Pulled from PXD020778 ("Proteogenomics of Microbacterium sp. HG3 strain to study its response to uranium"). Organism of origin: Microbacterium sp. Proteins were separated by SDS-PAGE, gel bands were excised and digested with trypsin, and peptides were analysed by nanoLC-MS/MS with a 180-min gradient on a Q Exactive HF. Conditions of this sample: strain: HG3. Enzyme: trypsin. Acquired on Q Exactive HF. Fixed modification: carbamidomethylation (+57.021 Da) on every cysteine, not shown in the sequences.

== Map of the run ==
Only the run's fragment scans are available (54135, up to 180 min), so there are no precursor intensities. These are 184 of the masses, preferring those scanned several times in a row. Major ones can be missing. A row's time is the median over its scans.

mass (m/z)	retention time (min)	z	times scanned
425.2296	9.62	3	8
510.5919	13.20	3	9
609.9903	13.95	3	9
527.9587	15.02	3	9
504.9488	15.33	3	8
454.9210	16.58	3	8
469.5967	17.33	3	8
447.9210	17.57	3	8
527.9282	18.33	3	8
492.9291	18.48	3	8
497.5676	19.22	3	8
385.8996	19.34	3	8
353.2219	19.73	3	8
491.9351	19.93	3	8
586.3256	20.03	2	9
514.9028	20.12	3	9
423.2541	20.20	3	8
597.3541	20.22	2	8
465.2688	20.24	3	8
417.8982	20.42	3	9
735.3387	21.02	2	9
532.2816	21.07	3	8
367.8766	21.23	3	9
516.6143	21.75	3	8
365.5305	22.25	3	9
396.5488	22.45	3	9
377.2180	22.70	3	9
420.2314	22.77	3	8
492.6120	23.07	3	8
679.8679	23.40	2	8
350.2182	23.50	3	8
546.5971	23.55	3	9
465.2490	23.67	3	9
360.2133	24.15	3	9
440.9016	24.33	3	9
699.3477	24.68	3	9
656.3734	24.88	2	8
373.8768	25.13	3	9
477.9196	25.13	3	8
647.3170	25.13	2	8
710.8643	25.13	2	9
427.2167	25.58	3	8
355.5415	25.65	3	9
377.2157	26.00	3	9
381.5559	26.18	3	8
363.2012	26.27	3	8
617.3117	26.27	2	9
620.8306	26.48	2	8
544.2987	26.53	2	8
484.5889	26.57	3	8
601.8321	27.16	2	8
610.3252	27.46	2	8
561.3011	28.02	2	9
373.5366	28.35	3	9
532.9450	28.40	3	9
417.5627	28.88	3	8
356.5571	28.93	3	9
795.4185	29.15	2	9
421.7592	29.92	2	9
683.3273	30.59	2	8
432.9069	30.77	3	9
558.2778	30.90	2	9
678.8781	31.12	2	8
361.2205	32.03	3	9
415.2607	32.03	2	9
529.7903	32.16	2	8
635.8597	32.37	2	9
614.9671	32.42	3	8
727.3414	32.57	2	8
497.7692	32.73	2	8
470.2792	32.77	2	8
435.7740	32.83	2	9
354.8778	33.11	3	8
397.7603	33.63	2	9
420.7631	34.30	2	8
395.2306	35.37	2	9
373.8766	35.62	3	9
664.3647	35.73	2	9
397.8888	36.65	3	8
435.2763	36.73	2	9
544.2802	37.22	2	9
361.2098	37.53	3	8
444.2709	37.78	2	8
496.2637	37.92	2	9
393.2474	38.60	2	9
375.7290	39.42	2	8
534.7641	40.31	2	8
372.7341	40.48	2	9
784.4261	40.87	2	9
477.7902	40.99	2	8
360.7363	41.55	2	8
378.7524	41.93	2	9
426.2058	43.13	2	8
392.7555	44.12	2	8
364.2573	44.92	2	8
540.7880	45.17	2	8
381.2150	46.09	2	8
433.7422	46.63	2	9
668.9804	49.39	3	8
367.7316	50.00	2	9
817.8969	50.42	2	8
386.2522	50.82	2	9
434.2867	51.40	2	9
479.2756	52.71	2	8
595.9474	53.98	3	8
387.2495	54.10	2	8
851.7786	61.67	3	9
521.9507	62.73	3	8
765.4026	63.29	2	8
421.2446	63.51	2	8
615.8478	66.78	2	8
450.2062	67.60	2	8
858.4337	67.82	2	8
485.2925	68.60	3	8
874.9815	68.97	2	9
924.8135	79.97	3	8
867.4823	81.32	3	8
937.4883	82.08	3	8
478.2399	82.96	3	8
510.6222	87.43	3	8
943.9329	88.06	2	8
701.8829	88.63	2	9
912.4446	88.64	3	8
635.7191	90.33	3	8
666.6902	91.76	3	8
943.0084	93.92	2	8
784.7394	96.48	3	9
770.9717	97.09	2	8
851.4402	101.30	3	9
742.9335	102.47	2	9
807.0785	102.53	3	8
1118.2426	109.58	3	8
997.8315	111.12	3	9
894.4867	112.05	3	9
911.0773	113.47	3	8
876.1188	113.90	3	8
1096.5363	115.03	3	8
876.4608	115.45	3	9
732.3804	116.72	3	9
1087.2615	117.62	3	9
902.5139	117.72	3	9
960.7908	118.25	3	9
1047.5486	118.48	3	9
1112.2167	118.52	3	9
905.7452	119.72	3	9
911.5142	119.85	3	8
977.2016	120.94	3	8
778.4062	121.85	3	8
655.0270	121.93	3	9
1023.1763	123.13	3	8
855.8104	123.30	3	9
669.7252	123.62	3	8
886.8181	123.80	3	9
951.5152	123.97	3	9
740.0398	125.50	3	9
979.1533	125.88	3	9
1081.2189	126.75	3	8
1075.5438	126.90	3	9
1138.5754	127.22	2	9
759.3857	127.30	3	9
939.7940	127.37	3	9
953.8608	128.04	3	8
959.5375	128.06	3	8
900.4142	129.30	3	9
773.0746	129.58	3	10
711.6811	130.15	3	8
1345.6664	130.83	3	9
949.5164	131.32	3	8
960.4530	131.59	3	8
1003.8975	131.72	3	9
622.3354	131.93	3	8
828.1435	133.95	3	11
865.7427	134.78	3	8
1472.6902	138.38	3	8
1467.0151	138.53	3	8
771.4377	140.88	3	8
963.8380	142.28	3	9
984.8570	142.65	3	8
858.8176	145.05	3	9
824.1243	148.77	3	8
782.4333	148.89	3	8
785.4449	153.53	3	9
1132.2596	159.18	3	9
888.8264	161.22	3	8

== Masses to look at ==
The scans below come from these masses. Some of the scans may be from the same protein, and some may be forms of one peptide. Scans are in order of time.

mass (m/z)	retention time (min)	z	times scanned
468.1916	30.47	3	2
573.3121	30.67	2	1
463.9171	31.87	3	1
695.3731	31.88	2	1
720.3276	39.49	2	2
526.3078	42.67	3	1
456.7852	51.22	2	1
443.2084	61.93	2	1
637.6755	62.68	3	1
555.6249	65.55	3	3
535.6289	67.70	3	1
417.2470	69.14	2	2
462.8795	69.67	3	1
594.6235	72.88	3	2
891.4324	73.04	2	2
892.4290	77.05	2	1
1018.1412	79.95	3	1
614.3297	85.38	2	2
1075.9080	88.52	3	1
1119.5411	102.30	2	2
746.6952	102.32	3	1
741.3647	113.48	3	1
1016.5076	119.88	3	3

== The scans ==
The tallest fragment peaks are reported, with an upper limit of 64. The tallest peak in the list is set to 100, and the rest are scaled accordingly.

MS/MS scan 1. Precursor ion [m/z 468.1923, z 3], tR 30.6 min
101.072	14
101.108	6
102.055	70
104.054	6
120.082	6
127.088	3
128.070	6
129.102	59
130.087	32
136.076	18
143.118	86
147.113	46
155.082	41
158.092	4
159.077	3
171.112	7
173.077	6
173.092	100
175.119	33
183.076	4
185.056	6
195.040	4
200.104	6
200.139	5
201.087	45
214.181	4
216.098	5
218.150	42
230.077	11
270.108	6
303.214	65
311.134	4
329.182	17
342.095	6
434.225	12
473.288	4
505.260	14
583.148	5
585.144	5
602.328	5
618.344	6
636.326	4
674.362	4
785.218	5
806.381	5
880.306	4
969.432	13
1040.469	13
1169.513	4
Proposed peptide: unknown

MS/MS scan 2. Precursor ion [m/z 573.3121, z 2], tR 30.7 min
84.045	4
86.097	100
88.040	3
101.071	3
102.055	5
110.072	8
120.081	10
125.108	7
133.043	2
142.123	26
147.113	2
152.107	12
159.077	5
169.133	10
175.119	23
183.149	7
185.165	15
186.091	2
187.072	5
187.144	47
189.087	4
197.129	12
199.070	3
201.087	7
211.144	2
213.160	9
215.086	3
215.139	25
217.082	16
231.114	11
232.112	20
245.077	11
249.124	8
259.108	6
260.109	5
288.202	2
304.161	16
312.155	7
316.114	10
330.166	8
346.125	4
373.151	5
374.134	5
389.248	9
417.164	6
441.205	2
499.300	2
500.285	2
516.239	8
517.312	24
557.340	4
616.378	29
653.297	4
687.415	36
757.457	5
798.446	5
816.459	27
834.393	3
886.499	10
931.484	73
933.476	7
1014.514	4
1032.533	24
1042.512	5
Proposed peptide: LTDEAVQTLR 99%
Explained peaks: 84.045 E-H2O immonium, 86.097 L/I immonium, 88.040 D immonium, 101.071 Q immonium, 102.055 E immonium, 175.119 y1, 187.144 a2, 189.087 int(TD-CO), 197.129 b2-H2O, 199.070 int(TD-H2O), 201.087 int(EA), 215.139 b2, 217.082 int(TD), 245.077 int(DE), 288.202 y2, 312.155 b3-H2O, 316.114 int(DEA), 330.166 b3, 346.125 int(TDE), 389.248 y3, 417.164 int(TDEA), 499.300 y4-H2O, 500.285 y4-NH3, 517.312 y4, 616.378 y5, 687.415 y6, 798.446 y7-H2O, 816.459 y7, 931.484 y8, 1014.514 y9-H2O, 1032.533 y9

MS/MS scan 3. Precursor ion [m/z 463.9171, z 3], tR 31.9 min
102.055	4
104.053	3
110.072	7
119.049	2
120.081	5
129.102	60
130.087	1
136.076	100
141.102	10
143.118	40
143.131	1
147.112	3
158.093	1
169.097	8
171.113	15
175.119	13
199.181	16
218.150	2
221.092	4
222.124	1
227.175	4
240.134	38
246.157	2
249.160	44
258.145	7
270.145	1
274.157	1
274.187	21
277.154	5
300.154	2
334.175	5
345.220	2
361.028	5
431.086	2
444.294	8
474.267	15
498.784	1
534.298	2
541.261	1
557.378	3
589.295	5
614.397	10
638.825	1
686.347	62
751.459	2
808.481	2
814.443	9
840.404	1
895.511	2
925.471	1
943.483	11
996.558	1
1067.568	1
Proposed peptide: LYGIEKPDAEVR 99%
Explained peaks: 102.055 E immonium, 136.076 Y immonium, 143.118 int(GI-CO), 158.093 y1-NH3, 171.113 int(GI), 175.119 y1, 221.092 int(YG), 240.134 int(EK-H2O), 249.160 a2, 258.145 int(EK), 274.187 y2, 277.154 b2, 300.154 int(GIE), 334.175 b3, 474.267 y4, 589.295 y5, 638.825 y11^2, 686.347 y6, 814.443 y7, 925.471 y8-H2O, 943.483 y8
Probable second peptide in the scan: LLPATSGHGIVVAR [z=3] - 227.175 b2, 246.157 y2, 444.294 y4, 557.378 y5, 614.397 y6, 751.459 y7, 808.481 y8, 895.511 y9, 996.558 y10

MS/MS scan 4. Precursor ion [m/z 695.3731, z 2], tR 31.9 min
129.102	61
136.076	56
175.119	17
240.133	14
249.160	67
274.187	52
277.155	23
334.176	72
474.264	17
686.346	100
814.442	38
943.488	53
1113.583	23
Same neutral mass as scan 3, at another charge and at about the same time. Recurring here: scan 3's b2, b3, y1, y2, y4, y6, y7 and y8.
Proposed peptide: LYGIEKPDAEVR 99%
Explained peaks: 136.076 Y immonium, 175.119 y1, 249.160 a2, 274.187 y2, 277.155 b2, 334.176 b3, 474.264 y4, 686.346 y6, 814.442 y7, 943.488 y8, 1113.583 y10

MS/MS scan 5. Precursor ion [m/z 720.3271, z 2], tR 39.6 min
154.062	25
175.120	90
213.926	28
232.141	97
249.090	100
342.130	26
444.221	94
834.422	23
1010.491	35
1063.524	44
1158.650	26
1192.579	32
Proposed peptide: M[+15.9949]TETQIFEPDGR 90%
Explained peaks: 175.120 y1, 232.141 y2, 249.090 b2, 342.130 int(EPD), 444.221 y4

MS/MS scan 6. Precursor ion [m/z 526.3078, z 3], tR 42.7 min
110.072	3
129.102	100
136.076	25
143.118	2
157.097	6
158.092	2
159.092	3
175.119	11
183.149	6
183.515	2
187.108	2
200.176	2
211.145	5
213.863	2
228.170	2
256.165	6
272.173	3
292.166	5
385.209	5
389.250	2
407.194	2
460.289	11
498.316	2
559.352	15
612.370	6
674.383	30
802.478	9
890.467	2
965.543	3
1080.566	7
Proposed peptide: unassigned

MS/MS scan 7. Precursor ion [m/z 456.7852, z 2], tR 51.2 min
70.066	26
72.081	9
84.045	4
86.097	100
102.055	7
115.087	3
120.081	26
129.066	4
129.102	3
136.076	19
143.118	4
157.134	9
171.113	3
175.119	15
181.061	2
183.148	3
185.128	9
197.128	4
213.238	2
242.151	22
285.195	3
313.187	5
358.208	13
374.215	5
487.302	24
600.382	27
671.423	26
Proposed peptide: AGLALLQAR 99%
Source protein: ABC-F family ATP-binding cassette domain-containing protein (PWF71_11235, A0AAJ5SI41, Microbacterium maritypicum)
Explained peaks: 84.045 Q-NH3 immonium, 86.097 L/I immonium, 129.066 b2, 143.118 int(GL-CO), 157.134 int(LA-CO), 171.113 int(GL), 175.119 y1, 185.128 int(LA), 242.151 b3, 313.187 b4, 374.215 y3, 487.302 y4, 600.382 y5, 671.423 y6

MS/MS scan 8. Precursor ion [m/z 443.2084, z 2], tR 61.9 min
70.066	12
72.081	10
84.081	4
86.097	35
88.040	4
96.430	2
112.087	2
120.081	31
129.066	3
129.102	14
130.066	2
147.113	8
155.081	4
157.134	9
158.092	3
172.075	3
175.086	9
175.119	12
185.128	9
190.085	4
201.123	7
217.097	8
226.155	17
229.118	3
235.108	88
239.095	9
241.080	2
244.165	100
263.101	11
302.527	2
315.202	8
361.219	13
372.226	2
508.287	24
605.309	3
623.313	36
Proposed peptide: DFDFSVR 95%
Source protein: DUF1852 domain-containing protein (MLI01_28120, A0A4Y4BCZ3, Microbacterium maritypicum)
Explained peaks: 72.081 V immonium, 88.040 a1, 112.087 R-NH3 immonium, 120.081 F immonium, 158.092 y1-NH3, 175.119 y1, 235.108 a2, 263.101 b2, 361.219 y3, 508.287 y4, 605.309 y5-H2O, 623.313 y5

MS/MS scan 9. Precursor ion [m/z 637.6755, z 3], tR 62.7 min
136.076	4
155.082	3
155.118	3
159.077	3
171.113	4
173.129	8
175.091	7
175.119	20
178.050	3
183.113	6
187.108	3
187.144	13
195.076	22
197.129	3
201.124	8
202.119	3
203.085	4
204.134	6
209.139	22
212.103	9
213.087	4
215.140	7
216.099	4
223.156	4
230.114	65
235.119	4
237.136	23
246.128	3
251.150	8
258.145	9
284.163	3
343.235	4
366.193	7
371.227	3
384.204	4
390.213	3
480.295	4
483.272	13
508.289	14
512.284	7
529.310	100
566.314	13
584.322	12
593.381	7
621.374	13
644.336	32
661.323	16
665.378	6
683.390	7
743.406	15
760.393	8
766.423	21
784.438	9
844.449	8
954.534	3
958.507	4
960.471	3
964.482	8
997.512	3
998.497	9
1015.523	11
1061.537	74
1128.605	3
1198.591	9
Proposed peptide: TQLSGLLHPGFVSAAGAER 90%
Explained peaks: 175.119 y1, 202.119 a2, 212.103 b2-H2O, 213.087 b2-NH3, 230.114 b2, 258.145 int(LSG), 371.227 int(LSGL), 661.323 y7, 760.393 y8, 964.482 y10, 1061.537 y11, 1198.591 y12
Probable second peptide in the scan: HVFVTVTLGNTVDPASVR [z=3] - 237.136 b2, 384.204 b3, 483.272 b4, 529.310 y5, 644.336 y6, 683.390 b6, 743.406 y7, 784.438 b7, 844.449 y8, 954.534 b9, 1128.605 y11

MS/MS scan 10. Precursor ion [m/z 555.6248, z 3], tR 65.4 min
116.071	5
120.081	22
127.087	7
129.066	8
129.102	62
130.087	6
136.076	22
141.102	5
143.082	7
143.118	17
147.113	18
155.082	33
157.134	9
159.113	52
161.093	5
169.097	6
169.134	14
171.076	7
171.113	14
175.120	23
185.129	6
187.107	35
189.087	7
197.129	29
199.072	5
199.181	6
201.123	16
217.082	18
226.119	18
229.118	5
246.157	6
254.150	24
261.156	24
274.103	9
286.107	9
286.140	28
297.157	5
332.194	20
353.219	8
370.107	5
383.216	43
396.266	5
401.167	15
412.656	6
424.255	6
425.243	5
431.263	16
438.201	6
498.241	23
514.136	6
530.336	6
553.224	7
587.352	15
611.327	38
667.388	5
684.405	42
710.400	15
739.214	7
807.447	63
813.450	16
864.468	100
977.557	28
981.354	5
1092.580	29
Proposed peptide: VSTDGLDLGPVLDHAR 99%
Explained peaks: 127.087 int(GP-CO), 143.118 int(GL-CO), 155.082 int(GP), 159.113 a2, 161.093 int(ST-CO), 169.097 b2-H2O, 169.134 int(PV-CO), 171.076 int(ST-H2O), 171.113 int(GL), 175.120 y1, 187.107 b2, 189.087 int(ST), 197.129 int(PV), 199.072 int(TD-H2O), 201.123 int(LD-CO), 217.082 int(TD), 229.118 int(LD), 246.157 y2, 254.150 int(GPV), 274.103 int(TDG), 286.140 int(DGL), 297.157 y5-H2O^2, 383.216 y3, 401.167 int(DGLD), 425.243 int(PVLD), 498.241 y4, 611.327 y5, 710.400 y6, 807.447 y7, 864.468 y8, 977.557 y9, 1092.580 y10

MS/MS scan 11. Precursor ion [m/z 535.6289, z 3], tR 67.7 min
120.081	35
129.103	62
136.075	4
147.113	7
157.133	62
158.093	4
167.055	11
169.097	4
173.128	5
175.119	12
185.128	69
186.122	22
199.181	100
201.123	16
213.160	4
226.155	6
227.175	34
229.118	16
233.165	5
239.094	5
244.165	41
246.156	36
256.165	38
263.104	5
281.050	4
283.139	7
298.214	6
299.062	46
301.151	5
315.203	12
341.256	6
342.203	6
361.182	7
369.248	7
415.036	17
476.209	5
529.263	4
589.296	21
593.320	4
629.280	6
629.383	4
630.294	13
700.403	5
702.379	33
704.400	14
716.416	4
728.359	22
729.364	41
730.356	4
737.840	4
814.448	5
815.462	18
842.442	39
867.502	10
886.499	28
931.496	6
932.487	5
Proposed peptide: ILFDGKDLLQM[+15.9949]APK 30%; IAAILRDESFKEGR 30%
Source protein: ABC transporter (MLI01_02760, A0A4Y4B0V5, Microbacterium maritypicum), if the peptide is right
Explained peaks for the leading candidate: 120.081 F immonium, 129.103 y1-H2O, 147.113 y1, 199.181 a2, 226.155 y2-H2O, 227.175 b2, 244.165 y2, 301.151 int(DGK), 315.203 y3, 342.203 int(DLL), 931.496 y8

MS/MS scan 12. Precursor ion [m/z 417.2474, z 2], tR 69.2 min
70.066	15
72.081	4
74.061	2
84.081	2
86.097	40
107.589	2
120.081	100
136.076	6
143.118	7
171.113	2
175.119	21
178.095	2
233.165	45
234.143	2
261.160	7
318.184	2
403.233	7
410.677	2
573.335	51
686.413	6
Proposed peptide: FLGILDR 99%
Source protein: tRNA-2-methylthio-N(6)-dimethylallyladenosine synthase (miaB, A0AAD3X4Y9, Microbacterium maritypicum)
Explained peaks: 86.097 L/I immonium, 120.081 F immonium, 143.118 int(LG-CO), 171.113 int(LG), 175.119 y1, 233.165 a2, 261.160 b2, 318.184 b3, 403.233 y3, 573.335 y5, 686.413 y6

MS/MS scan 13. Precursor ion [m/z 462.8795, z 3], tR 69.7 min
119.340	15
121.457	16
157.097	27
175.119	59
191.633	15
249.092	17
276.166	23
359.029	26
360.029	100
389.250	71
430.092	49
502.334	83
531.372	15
Proposed peptide: [+42.0106]-CQSYGCSLLTR 90%
Explained peaks: 175.119 y1, 276.166 y2, 389.250 y3, 502.334 y4

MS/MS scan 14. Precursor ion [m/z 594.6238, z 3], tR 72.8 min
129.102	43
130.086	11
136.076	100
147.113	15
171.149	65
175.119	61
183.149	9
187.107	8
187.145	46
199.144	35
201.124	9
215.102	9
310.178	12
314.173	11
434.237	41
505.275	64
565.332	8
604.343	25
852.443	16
Proposed peptide: VVDVEDATADYVASATR 90%
Explained peaks: 136.076 Y immonium, 171.149 a2, 175.119 y1, 187.107 int(VD-CO), 199.144 b2, 215.102 int(VD), 314.173 b3, 434.237 y4, 505.275 y5, 604.343 y6

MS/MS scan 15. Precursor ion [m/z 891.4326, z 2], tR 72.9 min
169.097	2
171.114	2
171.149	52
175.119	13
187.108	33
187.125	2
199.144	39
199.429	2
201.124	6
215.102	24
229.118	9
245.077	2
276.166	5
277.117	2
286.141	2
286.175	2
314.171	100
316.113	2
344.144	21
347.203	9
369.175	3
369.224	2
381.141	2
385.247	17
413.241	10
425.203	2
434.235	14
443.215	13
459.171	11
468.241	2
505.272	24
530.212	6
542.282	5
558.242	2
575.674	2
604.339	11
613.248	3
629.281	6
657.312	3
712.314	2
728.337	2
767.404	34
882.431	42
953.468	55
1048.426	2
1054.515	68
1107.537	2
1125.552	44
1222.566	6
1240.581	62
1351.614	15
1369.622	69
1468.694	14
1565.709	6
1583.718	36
The same neutral mass as scan 14, in a different charge state and at about the same time. Shared peaks include scan 14's b2, b3, y1, y4, y5 and y6.
Proposed peptide: VVDVEDATADYVASATR 99%
Explained peaks: 171.114 int(VA), 171.149 a2, 175.119 y1, 187.108 int(VD-CO), 199.144 b2, 201.124 int(VE-CO), 215.102 int(VD), 229.118 int(VE), 245.077 int(ED), 276.166 y2, 286.175 a3, 314.171 b3, 316.113 int(EDA), 344.144 int(DVE), 347.203 y3, 385.247 a4, 413.241 b4, 434.235 y4, 443.215 int(VDVE), 459.171 int(DVED), 505.272 y5, 542.282 b5, 604.339 y6, 657.312 b6, 767.404 y7, 882.431 y8, 953.468 y9, 1054.515 y10, 1107.537 y11-H2O, 1125.552 y11, 1222.566 y12-H2O, 1240.581 y12, 1351.614 y13-H2O, 1369.622 y13, 1468.694 y14, 1565.709 y15-H2O, 1583.718 y15

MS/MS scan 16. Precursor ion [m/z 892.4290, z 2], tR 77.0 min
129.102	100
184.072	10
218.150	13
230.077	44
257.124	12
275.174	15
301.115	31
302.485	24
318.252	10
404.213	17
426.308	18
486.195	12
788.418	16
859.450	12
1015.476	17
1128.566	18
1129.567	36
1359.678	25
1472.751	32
Proposed peptide: NDANAAVLAEYTFGEAK 90%
Explained peaks: 129.102 y1-H2O, 218.150 y2, 230.077 b2, 257.124 int(ANA), 301.115 b3, 404.213 y4, 486.195 b5, 1015.476 y9, 1128.566 y10

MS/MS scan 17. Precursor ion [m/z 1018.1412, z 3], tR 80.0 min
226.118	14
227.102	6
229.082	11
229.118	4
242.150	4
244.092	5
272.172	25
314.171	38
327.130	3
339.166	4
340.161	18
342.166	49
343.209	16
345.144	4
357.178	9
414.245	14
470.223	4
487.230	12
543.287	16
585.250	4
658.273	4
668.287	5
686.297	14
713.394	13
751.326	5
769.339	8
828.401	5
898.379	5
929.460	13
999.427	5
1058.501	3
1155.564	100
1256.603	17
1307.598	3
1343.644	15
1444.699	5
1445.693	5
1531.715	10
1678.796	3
Proposed peptide: unassigned

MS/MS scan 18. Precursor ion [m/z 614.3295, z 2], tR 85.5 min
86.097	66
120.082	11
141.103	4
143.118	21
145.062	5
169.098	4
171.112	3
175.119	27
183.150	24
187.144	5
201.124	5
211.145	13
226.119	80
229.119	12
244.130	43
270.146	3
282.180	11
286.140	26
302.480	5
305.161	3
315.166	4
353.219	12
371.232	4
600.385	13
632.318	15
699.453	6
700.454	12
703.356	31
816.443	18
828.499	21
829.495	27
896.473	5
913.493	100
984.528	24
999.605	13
Proposed peptide: GSVAPLAFYFR 99%
Source protein: DUF1852 domain-containing protein (MLI01_28120, A0A4Y4BCZ3, Microbacterium maritypicum)
Explained peaks: 86.097 L/I immonium, 120.082 F immonium, 141.103 int(AP-CO), 143.118 int(VA-CO), 145.062 b2, 169.098 int(AP), 171.112 int(VA), 175.119 y1, 183.150 int(PL-CO), 211.145 int(PL), 226.119 b3-H2O, 244.130 b3, 282.180 int(APL), 305.161 y2-NH3, 315.166 b4, 353.219 int(APLA), 632.318 y4, 703.356 y5, 816.443 y6, 896.473 y7-NH3, 913.493 y7, 984.528 y8
Probable second peptide in the scan: LDGIEVIQALR [z=2] - 229.119 b2, 286.140 b3, 600.385 y5, 699.453 y6, 828.499 y7

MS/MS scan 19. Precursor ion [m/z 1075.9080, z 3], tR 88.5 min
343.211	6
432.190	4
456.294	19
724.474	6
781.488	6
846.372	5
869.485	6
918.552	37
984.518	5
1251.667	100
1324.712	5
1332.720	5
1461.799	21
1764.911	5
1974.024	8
Proposed peptide: RLVELLGHPTESPYGNPIPGLDQLGDLPAR isolated at M+1 75%; RLVELLGHPTESPYGN[+0.9840]PIPGLDQLGDLPAR 15%
Explained peaks for the leading candidate: 343.211 y3, 432.190 int(PYGN), 456.294 y4, 724.474 b6, 781.488 b7, 869.485 y8, 918.552 b8, 984.518 y9, 1251.667 y12, 1332.720 b12, 1461.799 y14, 1974.024 b18

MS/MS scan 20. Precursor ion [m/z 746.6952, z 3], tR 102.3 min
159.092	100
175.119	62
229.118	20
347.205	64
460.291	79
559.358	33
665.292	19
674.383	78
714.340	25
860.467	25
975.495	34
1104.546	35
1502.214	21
Proposed peptide: AAFDLM[+15.9949]PTATVEDWDVIATR 90%
Explained peaks: 159.092 W immonium, 175.119 y1, 229.118 int(DL), 347.205 y3, 460.291 y4, 559.358 y5, 665.292 b6, 674.383 y6, 860.467 y7, 975.495 y8, 1104.546 y9

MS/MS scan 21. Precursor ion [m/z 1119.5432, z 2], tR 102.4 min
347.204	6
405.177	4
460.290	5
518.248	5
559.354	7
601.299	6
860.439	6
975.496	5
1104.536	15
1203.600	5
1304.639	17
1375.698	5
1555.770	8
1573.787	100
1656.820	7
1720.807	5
Same neutral mass as scan 20, at another charge and at about the same time. Shared peaks include scan 20's y3, y4, y5, y8 and y9.
Proposed peptide: AAFDLM[+15.9949]PTATVEDWDVIATR 99%
Explained peaks: 347.204 y3, 405.177 b4, 460.290 y4, 559.354 y5, 601.299 b6-CH4SO, 975.496 y8, 1104.536 y9, 1203.600 y10, 1304.639 y11, 1375.698 y12, 1555.770 y14-H2O, 1573.787 y14, 1656.820 y15-CH4SO, 1720.807 y15

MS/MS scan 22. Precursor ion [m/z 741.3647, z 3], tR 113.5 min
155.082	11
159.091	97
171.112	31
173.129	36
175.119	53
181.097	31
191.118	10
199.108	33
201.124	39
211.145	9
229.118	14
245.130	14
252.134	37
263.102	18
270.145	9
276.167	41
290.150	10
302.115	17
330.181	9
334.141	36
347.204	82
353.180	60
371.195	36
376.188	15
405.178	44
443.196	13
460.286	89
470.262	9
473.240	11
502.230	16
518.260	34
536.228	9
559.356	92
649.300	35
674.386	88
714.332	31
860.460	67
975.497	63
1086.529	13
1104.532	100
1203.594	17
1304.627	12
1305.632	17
Against scan 20, the neutral mass is about 15.99 Da lighter. The peaks in common include scan 20's y1, y3, y4, y5, y6, y7, y8 and y9. Shifted by that mass: that scan's b6 to 649.300.
Proposed peptide: AAFDLMPTATVEDWDVIATR 99%
Explained peaks: 159.091 W immonium, 171.112 int(PT-CO), 173.129 int(TV-CO), 175.119 y1, 181.097 int(PT-H2O), 199.108 int(PT), 201.124 int(TV), 229.118 int(DL), 245.130 int(LM), 252.134 int(PTA-H2O), 263.102 int(FD), 270.145 int(PTA), 276.167 y2, 290.150 b3, 302.115 int(DW), 330.181 y3-NH3, 334.141 int(AFD), 347.204 y3, 371.195 int(PTAT), 376.188 int(FDL), 405.178 b4, 460.286 y4, 470.262 int(PTATV), 518.260 b5, 559.356 y5, 649.300 b6, 674.386 y6, 860.460 y7, 975.497 y8, 1086.529 y9-H2O, 1104.532 y9, 1203.594 y10

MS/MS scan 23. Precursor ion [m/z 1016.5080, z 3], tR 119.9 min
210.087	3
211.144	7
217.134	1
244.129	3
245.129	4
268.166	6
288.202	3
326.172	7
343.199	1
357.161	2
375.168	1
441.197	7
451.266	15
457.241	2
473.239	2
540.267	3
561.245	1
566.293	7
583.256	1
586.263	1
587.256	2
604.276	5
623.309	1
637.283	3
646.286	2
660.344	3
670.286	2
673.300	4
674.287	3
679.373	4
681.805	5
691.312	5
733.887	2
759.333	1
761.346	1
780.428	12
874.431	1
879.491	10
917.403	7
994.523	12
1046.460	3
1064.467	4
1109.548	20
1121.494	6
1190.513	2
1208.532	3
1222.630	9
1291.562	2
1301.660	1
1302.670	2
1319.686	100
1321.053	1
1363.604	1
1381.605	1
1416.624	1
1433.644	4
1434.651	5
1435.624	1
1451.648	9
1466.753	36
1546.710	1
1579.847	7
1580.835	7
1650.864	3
Proposed peptide: none found

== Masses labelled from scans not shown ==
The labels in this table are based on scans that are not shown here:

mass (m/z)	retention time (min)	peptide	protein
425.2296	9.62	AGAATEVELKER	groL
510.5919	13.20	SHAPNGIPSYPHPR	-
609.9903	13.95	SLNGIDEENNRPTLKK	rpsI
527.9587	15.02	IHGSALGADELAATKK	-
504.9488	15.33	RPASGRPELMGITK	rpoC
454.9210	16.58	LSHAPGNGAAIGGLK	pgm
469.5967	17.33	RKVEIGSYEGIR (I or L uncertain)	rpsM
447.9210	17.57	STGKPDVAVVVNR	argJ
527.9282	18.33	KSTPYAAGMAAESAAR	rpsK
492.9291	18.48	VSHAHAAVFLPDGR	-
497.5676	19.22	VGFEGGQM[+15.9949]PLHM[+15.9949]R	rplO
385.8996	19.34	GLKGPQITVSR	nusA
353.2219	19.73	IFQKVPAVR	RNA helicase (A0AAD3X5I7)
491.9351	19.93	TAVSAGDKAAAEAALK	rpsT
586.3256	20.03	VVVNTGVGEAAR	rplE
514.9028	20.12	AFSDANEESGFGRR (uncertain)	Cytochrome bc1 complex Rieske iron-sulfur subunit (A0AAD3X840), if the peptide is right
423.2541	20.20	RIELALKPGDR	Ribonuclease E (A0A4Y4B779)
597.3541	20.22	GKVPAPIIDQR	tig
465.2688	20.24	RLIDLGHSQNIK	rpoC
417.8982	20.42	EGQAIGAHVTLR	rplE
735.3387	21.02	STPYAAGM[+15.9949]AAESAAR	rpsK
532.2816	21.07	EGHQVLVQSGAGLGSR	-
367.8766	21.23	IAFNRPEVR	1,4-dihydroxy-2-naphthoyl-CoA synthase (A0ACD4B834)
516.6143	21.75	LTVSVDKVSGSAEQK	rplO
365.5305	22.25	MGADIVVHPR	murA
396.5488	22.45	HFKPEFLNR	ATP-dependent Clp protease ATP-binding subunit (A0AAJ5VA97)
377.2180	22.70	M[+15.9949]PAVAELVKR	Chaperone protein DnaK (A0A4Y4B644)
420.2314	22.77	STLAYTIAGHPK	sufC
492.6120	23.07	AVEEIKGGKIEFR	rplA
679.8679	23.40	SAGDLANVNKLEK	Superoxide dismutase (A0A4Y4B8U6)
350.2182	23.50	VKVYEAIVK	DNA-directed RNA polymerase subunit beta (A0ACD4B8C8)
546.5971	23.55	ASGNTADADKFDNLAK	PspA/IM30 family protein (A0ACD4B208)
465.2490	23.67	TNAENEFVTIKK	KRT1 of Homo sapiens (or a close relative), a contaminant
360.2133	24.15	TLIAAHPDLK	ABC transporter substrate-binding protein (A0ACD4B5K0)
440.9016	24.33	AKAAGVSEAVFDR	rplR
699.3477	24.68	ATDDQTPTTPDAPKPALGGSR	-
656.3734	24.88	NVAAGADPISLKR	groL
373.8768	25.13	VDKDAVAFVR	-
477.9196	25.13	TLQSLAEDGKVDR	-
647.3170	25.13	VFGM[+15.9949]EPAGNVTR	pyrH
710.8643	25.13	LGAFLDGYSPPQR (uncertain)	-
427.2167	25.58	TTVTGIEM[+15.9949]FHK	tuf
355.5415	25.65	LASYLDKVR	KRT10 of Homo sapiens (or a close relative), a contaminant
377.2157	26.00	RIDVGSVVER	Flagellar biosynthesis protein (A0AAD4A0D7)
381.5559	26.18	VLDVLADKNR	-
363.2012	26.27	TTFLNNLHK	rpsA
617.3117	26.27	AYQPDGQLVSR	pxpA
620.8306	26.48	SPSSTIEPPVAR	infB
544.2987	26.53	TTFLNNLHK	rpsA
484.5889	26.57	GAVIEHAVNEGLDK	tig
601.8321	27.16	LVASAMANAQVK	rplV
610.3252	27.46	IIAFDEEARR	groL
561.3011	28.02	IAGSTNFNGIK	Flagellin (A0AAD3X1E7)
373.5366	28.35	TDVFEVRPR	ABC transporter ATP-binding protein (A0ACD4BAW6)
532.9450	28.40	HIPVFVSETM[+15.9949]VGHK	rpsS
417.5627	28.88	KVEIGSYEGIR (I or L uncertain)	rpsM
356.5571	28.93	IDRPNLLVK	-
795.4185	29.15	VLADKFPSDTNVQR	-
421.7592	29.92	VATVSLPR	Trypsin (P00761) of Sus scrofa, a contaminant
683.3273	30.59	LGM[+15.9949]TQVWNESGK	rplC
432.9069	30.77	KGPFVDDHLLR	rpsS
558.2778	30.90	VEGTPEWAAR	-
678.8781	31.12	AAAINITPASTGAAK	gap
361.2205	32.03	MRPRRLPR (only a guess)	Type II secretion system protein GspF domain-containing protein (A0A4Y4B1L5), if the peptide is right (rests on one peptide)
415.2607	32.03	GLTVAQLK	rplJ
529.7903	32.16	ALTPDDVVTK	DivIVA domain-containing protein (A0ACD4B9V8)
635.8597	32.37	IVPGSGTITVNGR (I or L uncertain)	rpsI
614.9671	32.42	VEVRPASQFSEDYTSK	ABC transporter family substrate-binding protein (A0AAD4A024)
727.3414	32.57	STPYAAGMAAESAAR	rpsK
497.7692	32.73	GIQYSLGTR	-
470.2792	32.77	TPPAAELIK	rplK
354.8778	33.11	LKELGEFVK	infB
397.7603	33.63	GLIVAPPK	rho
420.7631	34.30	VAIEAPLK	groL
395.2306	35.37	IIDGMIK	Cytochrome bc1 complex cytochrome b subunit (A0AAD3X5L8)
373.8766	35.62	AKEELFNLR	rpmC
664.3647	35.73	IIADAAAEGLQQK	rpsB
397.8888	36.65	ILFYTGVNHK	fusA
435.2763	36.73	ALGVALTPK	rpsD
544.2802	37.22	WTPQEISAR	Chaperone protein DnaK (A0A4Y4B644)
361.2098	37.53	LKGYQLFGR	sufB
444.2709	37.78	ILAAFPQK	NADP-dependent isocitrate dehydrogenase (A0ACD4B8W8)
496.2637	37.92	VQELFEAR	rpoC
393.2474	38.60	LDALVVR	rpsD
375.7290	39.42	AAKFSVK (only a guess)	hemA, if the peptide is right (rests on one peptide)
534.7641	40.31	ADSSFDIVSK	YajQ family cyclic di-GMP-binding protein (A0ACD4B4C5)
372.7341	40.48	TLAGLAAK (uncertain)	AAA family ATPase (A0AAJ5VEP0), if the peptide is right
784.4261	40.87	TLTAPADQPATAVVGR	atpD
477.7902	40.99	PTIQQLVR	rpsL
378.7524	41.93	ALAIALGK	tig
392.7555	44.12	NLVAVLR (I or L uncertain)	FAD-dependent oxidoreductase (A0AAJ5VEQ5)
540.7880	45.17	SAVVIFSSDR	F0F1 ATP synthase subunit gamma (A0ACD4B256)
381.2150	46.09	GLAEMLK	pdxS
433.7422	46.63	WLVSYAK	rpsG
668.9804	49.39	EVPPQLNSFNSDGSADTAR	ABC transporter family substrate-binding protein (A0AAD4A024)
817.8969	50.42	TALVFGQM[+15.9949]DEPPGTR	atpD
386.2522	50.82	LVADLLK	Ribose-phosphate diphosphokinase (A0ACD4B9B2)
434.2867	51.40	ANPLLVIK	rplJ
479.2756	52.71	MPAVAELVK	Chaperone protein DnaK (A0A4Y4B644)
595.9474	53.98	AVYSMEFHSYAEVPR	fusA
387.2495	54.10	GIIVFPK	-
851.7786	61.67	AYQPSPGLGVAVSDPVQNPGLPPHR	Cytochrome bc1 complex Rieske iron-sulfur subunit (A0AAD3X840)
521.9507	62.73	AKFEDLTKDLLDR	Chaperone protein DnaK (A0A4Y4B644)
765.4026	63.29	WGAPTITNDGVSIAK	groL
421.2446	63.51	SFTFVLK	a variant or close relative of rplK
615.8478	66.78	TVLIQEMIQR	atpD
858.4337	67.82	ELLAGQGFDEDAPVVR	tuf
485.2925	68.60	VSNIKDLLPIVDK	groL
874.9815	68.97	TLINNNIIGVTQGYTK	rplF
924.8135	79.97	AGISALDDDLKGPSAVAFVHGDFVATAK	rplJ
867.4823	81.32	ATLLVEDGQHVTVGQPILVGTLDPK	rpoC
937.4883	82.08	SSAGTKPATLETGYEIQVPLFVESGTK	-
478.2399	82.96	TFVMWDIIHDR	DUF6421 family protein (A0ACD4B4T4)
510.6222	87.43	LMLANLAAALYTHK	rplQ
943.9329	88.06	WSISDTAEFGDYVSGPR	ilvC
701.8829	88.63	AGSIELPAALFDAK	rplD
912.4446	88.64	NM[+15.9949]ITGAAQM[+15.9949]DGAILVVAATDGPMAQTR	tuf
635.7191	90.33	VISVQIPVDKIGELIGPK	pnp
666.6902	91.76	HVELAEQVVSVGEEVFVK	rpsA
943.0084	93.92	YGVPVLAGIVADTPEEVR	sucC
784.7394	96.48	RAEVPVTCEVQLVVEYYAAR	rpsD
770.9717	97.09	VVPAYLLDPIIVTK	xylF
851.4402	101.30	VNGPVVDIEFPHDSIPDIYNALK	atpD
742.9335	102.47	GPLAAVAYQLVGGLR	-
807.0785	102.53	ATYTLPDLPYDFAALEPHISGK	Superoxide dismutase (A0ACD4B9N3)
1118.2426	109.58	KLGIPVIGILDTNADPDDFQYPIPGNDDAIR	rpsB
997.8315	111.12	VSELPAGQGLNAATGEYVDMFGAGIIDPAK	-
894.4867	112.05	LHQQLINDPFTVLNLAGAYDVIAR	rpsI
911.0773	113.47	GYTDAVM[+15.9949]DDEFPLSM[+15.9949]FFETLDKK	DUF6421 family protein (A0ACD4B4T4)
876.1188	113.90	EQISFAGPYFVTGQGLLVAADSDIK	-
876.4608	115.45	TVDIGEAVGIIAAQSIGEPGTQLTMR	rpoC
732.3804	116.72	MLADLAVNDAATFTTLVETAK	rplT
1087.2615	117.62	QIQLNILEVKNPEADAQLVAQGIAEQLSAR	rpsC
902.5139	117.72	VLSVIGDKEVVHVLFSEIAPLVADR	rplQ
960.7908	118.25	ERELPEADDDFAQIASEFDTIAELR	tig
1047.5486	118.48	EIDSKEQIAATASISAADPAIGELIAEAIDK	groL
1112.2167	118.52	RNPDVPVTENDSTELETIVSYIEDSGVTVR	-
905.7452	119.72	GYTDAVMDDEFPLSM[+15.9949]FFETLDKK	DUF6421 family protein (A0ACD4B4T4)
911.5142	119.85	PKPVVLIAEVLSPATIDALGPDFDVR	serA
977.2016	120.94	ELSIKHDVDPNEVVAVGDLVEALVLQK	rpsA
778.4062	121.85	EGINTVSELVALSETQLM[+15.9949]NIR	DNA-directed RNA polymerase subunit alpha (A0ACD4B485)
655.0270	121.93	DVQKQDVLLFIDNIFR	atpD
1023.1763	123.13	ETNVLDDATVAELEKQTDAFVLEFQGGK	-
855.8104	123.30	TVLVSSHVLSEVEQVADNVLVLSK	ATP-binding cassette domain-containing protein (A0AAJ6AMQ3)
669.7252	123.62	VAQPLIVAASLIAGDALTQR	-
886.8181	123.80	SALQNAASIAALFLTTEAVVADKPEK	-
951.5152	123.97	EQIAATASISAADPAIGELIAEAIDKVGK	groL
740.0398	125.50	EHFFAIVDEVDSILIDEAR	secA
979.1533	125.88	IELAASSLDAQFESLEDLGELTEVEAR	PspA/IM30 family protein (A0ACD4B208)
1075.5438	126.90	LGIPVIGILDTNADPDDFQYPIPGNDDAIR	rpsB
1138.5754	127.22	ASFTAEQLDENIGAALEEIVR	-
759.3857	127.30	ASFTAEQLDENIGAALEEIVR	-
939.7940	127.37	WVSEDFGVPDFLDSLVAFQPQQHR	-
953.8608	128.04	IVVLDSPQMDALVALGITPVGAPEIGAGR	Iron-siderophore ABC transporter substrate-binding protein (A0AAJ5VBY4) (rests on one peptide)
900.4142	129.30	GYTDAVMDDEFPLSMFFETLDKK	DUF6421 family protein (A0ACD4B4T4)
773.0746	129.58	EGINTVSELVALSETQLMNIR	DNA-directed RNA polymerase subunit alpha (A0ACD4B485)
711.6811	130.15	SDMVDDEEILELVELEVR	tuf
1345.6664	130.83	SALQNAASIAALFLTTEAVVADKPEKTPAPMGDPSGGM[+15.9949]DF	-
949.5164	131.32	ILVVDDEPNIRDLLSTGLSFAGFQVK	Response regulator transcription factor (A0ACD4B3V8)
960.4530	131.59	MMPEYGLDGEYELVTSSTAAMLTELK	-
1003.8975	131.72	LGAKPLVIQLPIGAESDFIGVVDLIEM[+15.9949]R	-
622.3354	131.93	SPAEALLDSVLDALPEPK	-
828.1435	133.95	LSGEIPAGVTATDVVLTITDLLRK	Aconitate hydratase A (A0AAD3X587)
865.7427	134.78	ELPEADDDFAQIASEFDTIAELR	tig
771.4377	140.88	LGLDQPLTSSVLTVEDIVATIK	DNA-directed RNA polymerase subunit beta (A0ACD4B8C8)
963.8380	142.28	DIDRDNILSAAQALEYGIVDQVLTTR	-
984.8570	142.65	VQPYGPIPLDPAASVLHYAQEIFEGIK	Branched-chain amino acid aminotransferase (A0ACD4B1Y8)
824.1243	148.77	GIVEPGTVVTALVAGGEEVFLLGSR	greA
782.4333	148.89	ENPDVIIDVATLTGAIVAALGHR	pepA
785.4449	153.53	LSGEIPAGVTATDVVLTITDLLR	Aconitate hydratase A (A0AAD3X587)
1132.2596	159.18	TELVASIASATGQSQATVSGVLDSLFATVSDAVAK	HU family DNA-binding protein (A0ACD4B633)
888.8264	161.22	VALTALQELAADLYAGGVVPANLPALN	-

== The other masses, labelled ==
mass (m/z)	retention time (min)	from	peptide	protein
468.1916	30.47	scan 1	unlabelled	-
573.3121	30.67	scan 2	LTDEAVQTLR	-
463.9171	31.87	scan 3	LYGIEKPDAEVR	-
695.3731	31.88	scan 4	LYGIEKPDAEVR	-
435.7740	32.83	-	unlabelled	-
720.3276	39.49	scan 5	M[+15.9949]TETQIFEPDGR	-
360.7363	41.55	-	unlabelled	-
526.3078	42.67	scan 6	unlabelled	-
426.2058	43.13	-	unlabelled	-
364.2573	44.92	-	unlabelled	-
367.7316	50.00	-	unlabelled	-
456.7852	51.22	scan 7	AGLALLQAR	ABC-F family ATP-binding cassette domain-containing protein (A0AAJ5SI41)
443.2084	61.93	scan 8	DFDFSVR	DUF1852 domain-containing protein (A0A4Y4BCZ3)
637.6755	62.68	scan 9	TQLSGLLHPGFVSAAGAER	-
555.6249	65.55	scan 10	VSTDGLDLGPVLDHAR	-
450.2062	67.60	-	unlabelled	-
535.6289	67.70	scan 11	ILFDGKDLLQM[+15.9949]APK (only a guess)	ABC transporter (A0A4Y4B0V5), if the peptide is right
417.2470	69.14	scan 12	FLGILDR	miaB
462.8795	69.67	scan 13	[+42.0106]-CQSYGCSLLTR	-
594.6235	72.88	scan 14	VVDVEDATADYVASATR	-
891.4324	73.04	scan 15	VVDVEDATADYVASATR	-
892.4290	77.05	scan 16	NDANAAVLAEYTFGEAK	-
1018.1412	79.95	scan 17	unlabelled	-
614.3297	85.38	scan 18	GSVAPLAFYFR	DUF1852 domain-containing protein (A0A4Y4BCZ3)
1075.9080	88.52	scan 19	RLVELLGHPTESPYGNPIPGLDQLGDLPAR isolated at M+1 (uncertain)	-
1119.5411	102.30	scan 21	AAFDLM[+15.9949]PTATVEDWDVIATR	-
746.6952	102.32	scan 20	AAFDLM[+15.9949]PTATVEDWDVIATR	-
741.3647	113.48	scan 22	AAFDLMPTATVEDWDVIATR	-
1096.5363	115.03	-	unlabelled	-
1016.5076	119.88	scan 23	unlabelled	-
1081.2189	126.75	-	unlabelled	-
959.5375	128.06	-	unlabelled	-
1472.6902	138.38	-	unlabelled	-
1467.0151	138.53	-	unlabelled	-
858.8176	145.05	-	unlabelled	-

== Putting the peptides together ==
- Scans 8 and 18: 2 peptides of DUF1852 domain-containing protein (MLI01_28120, A0A4Y4BCZ3, Microbacterium maritypicum). These scans cover residues 123-129 and 223-233 of its 334 residues.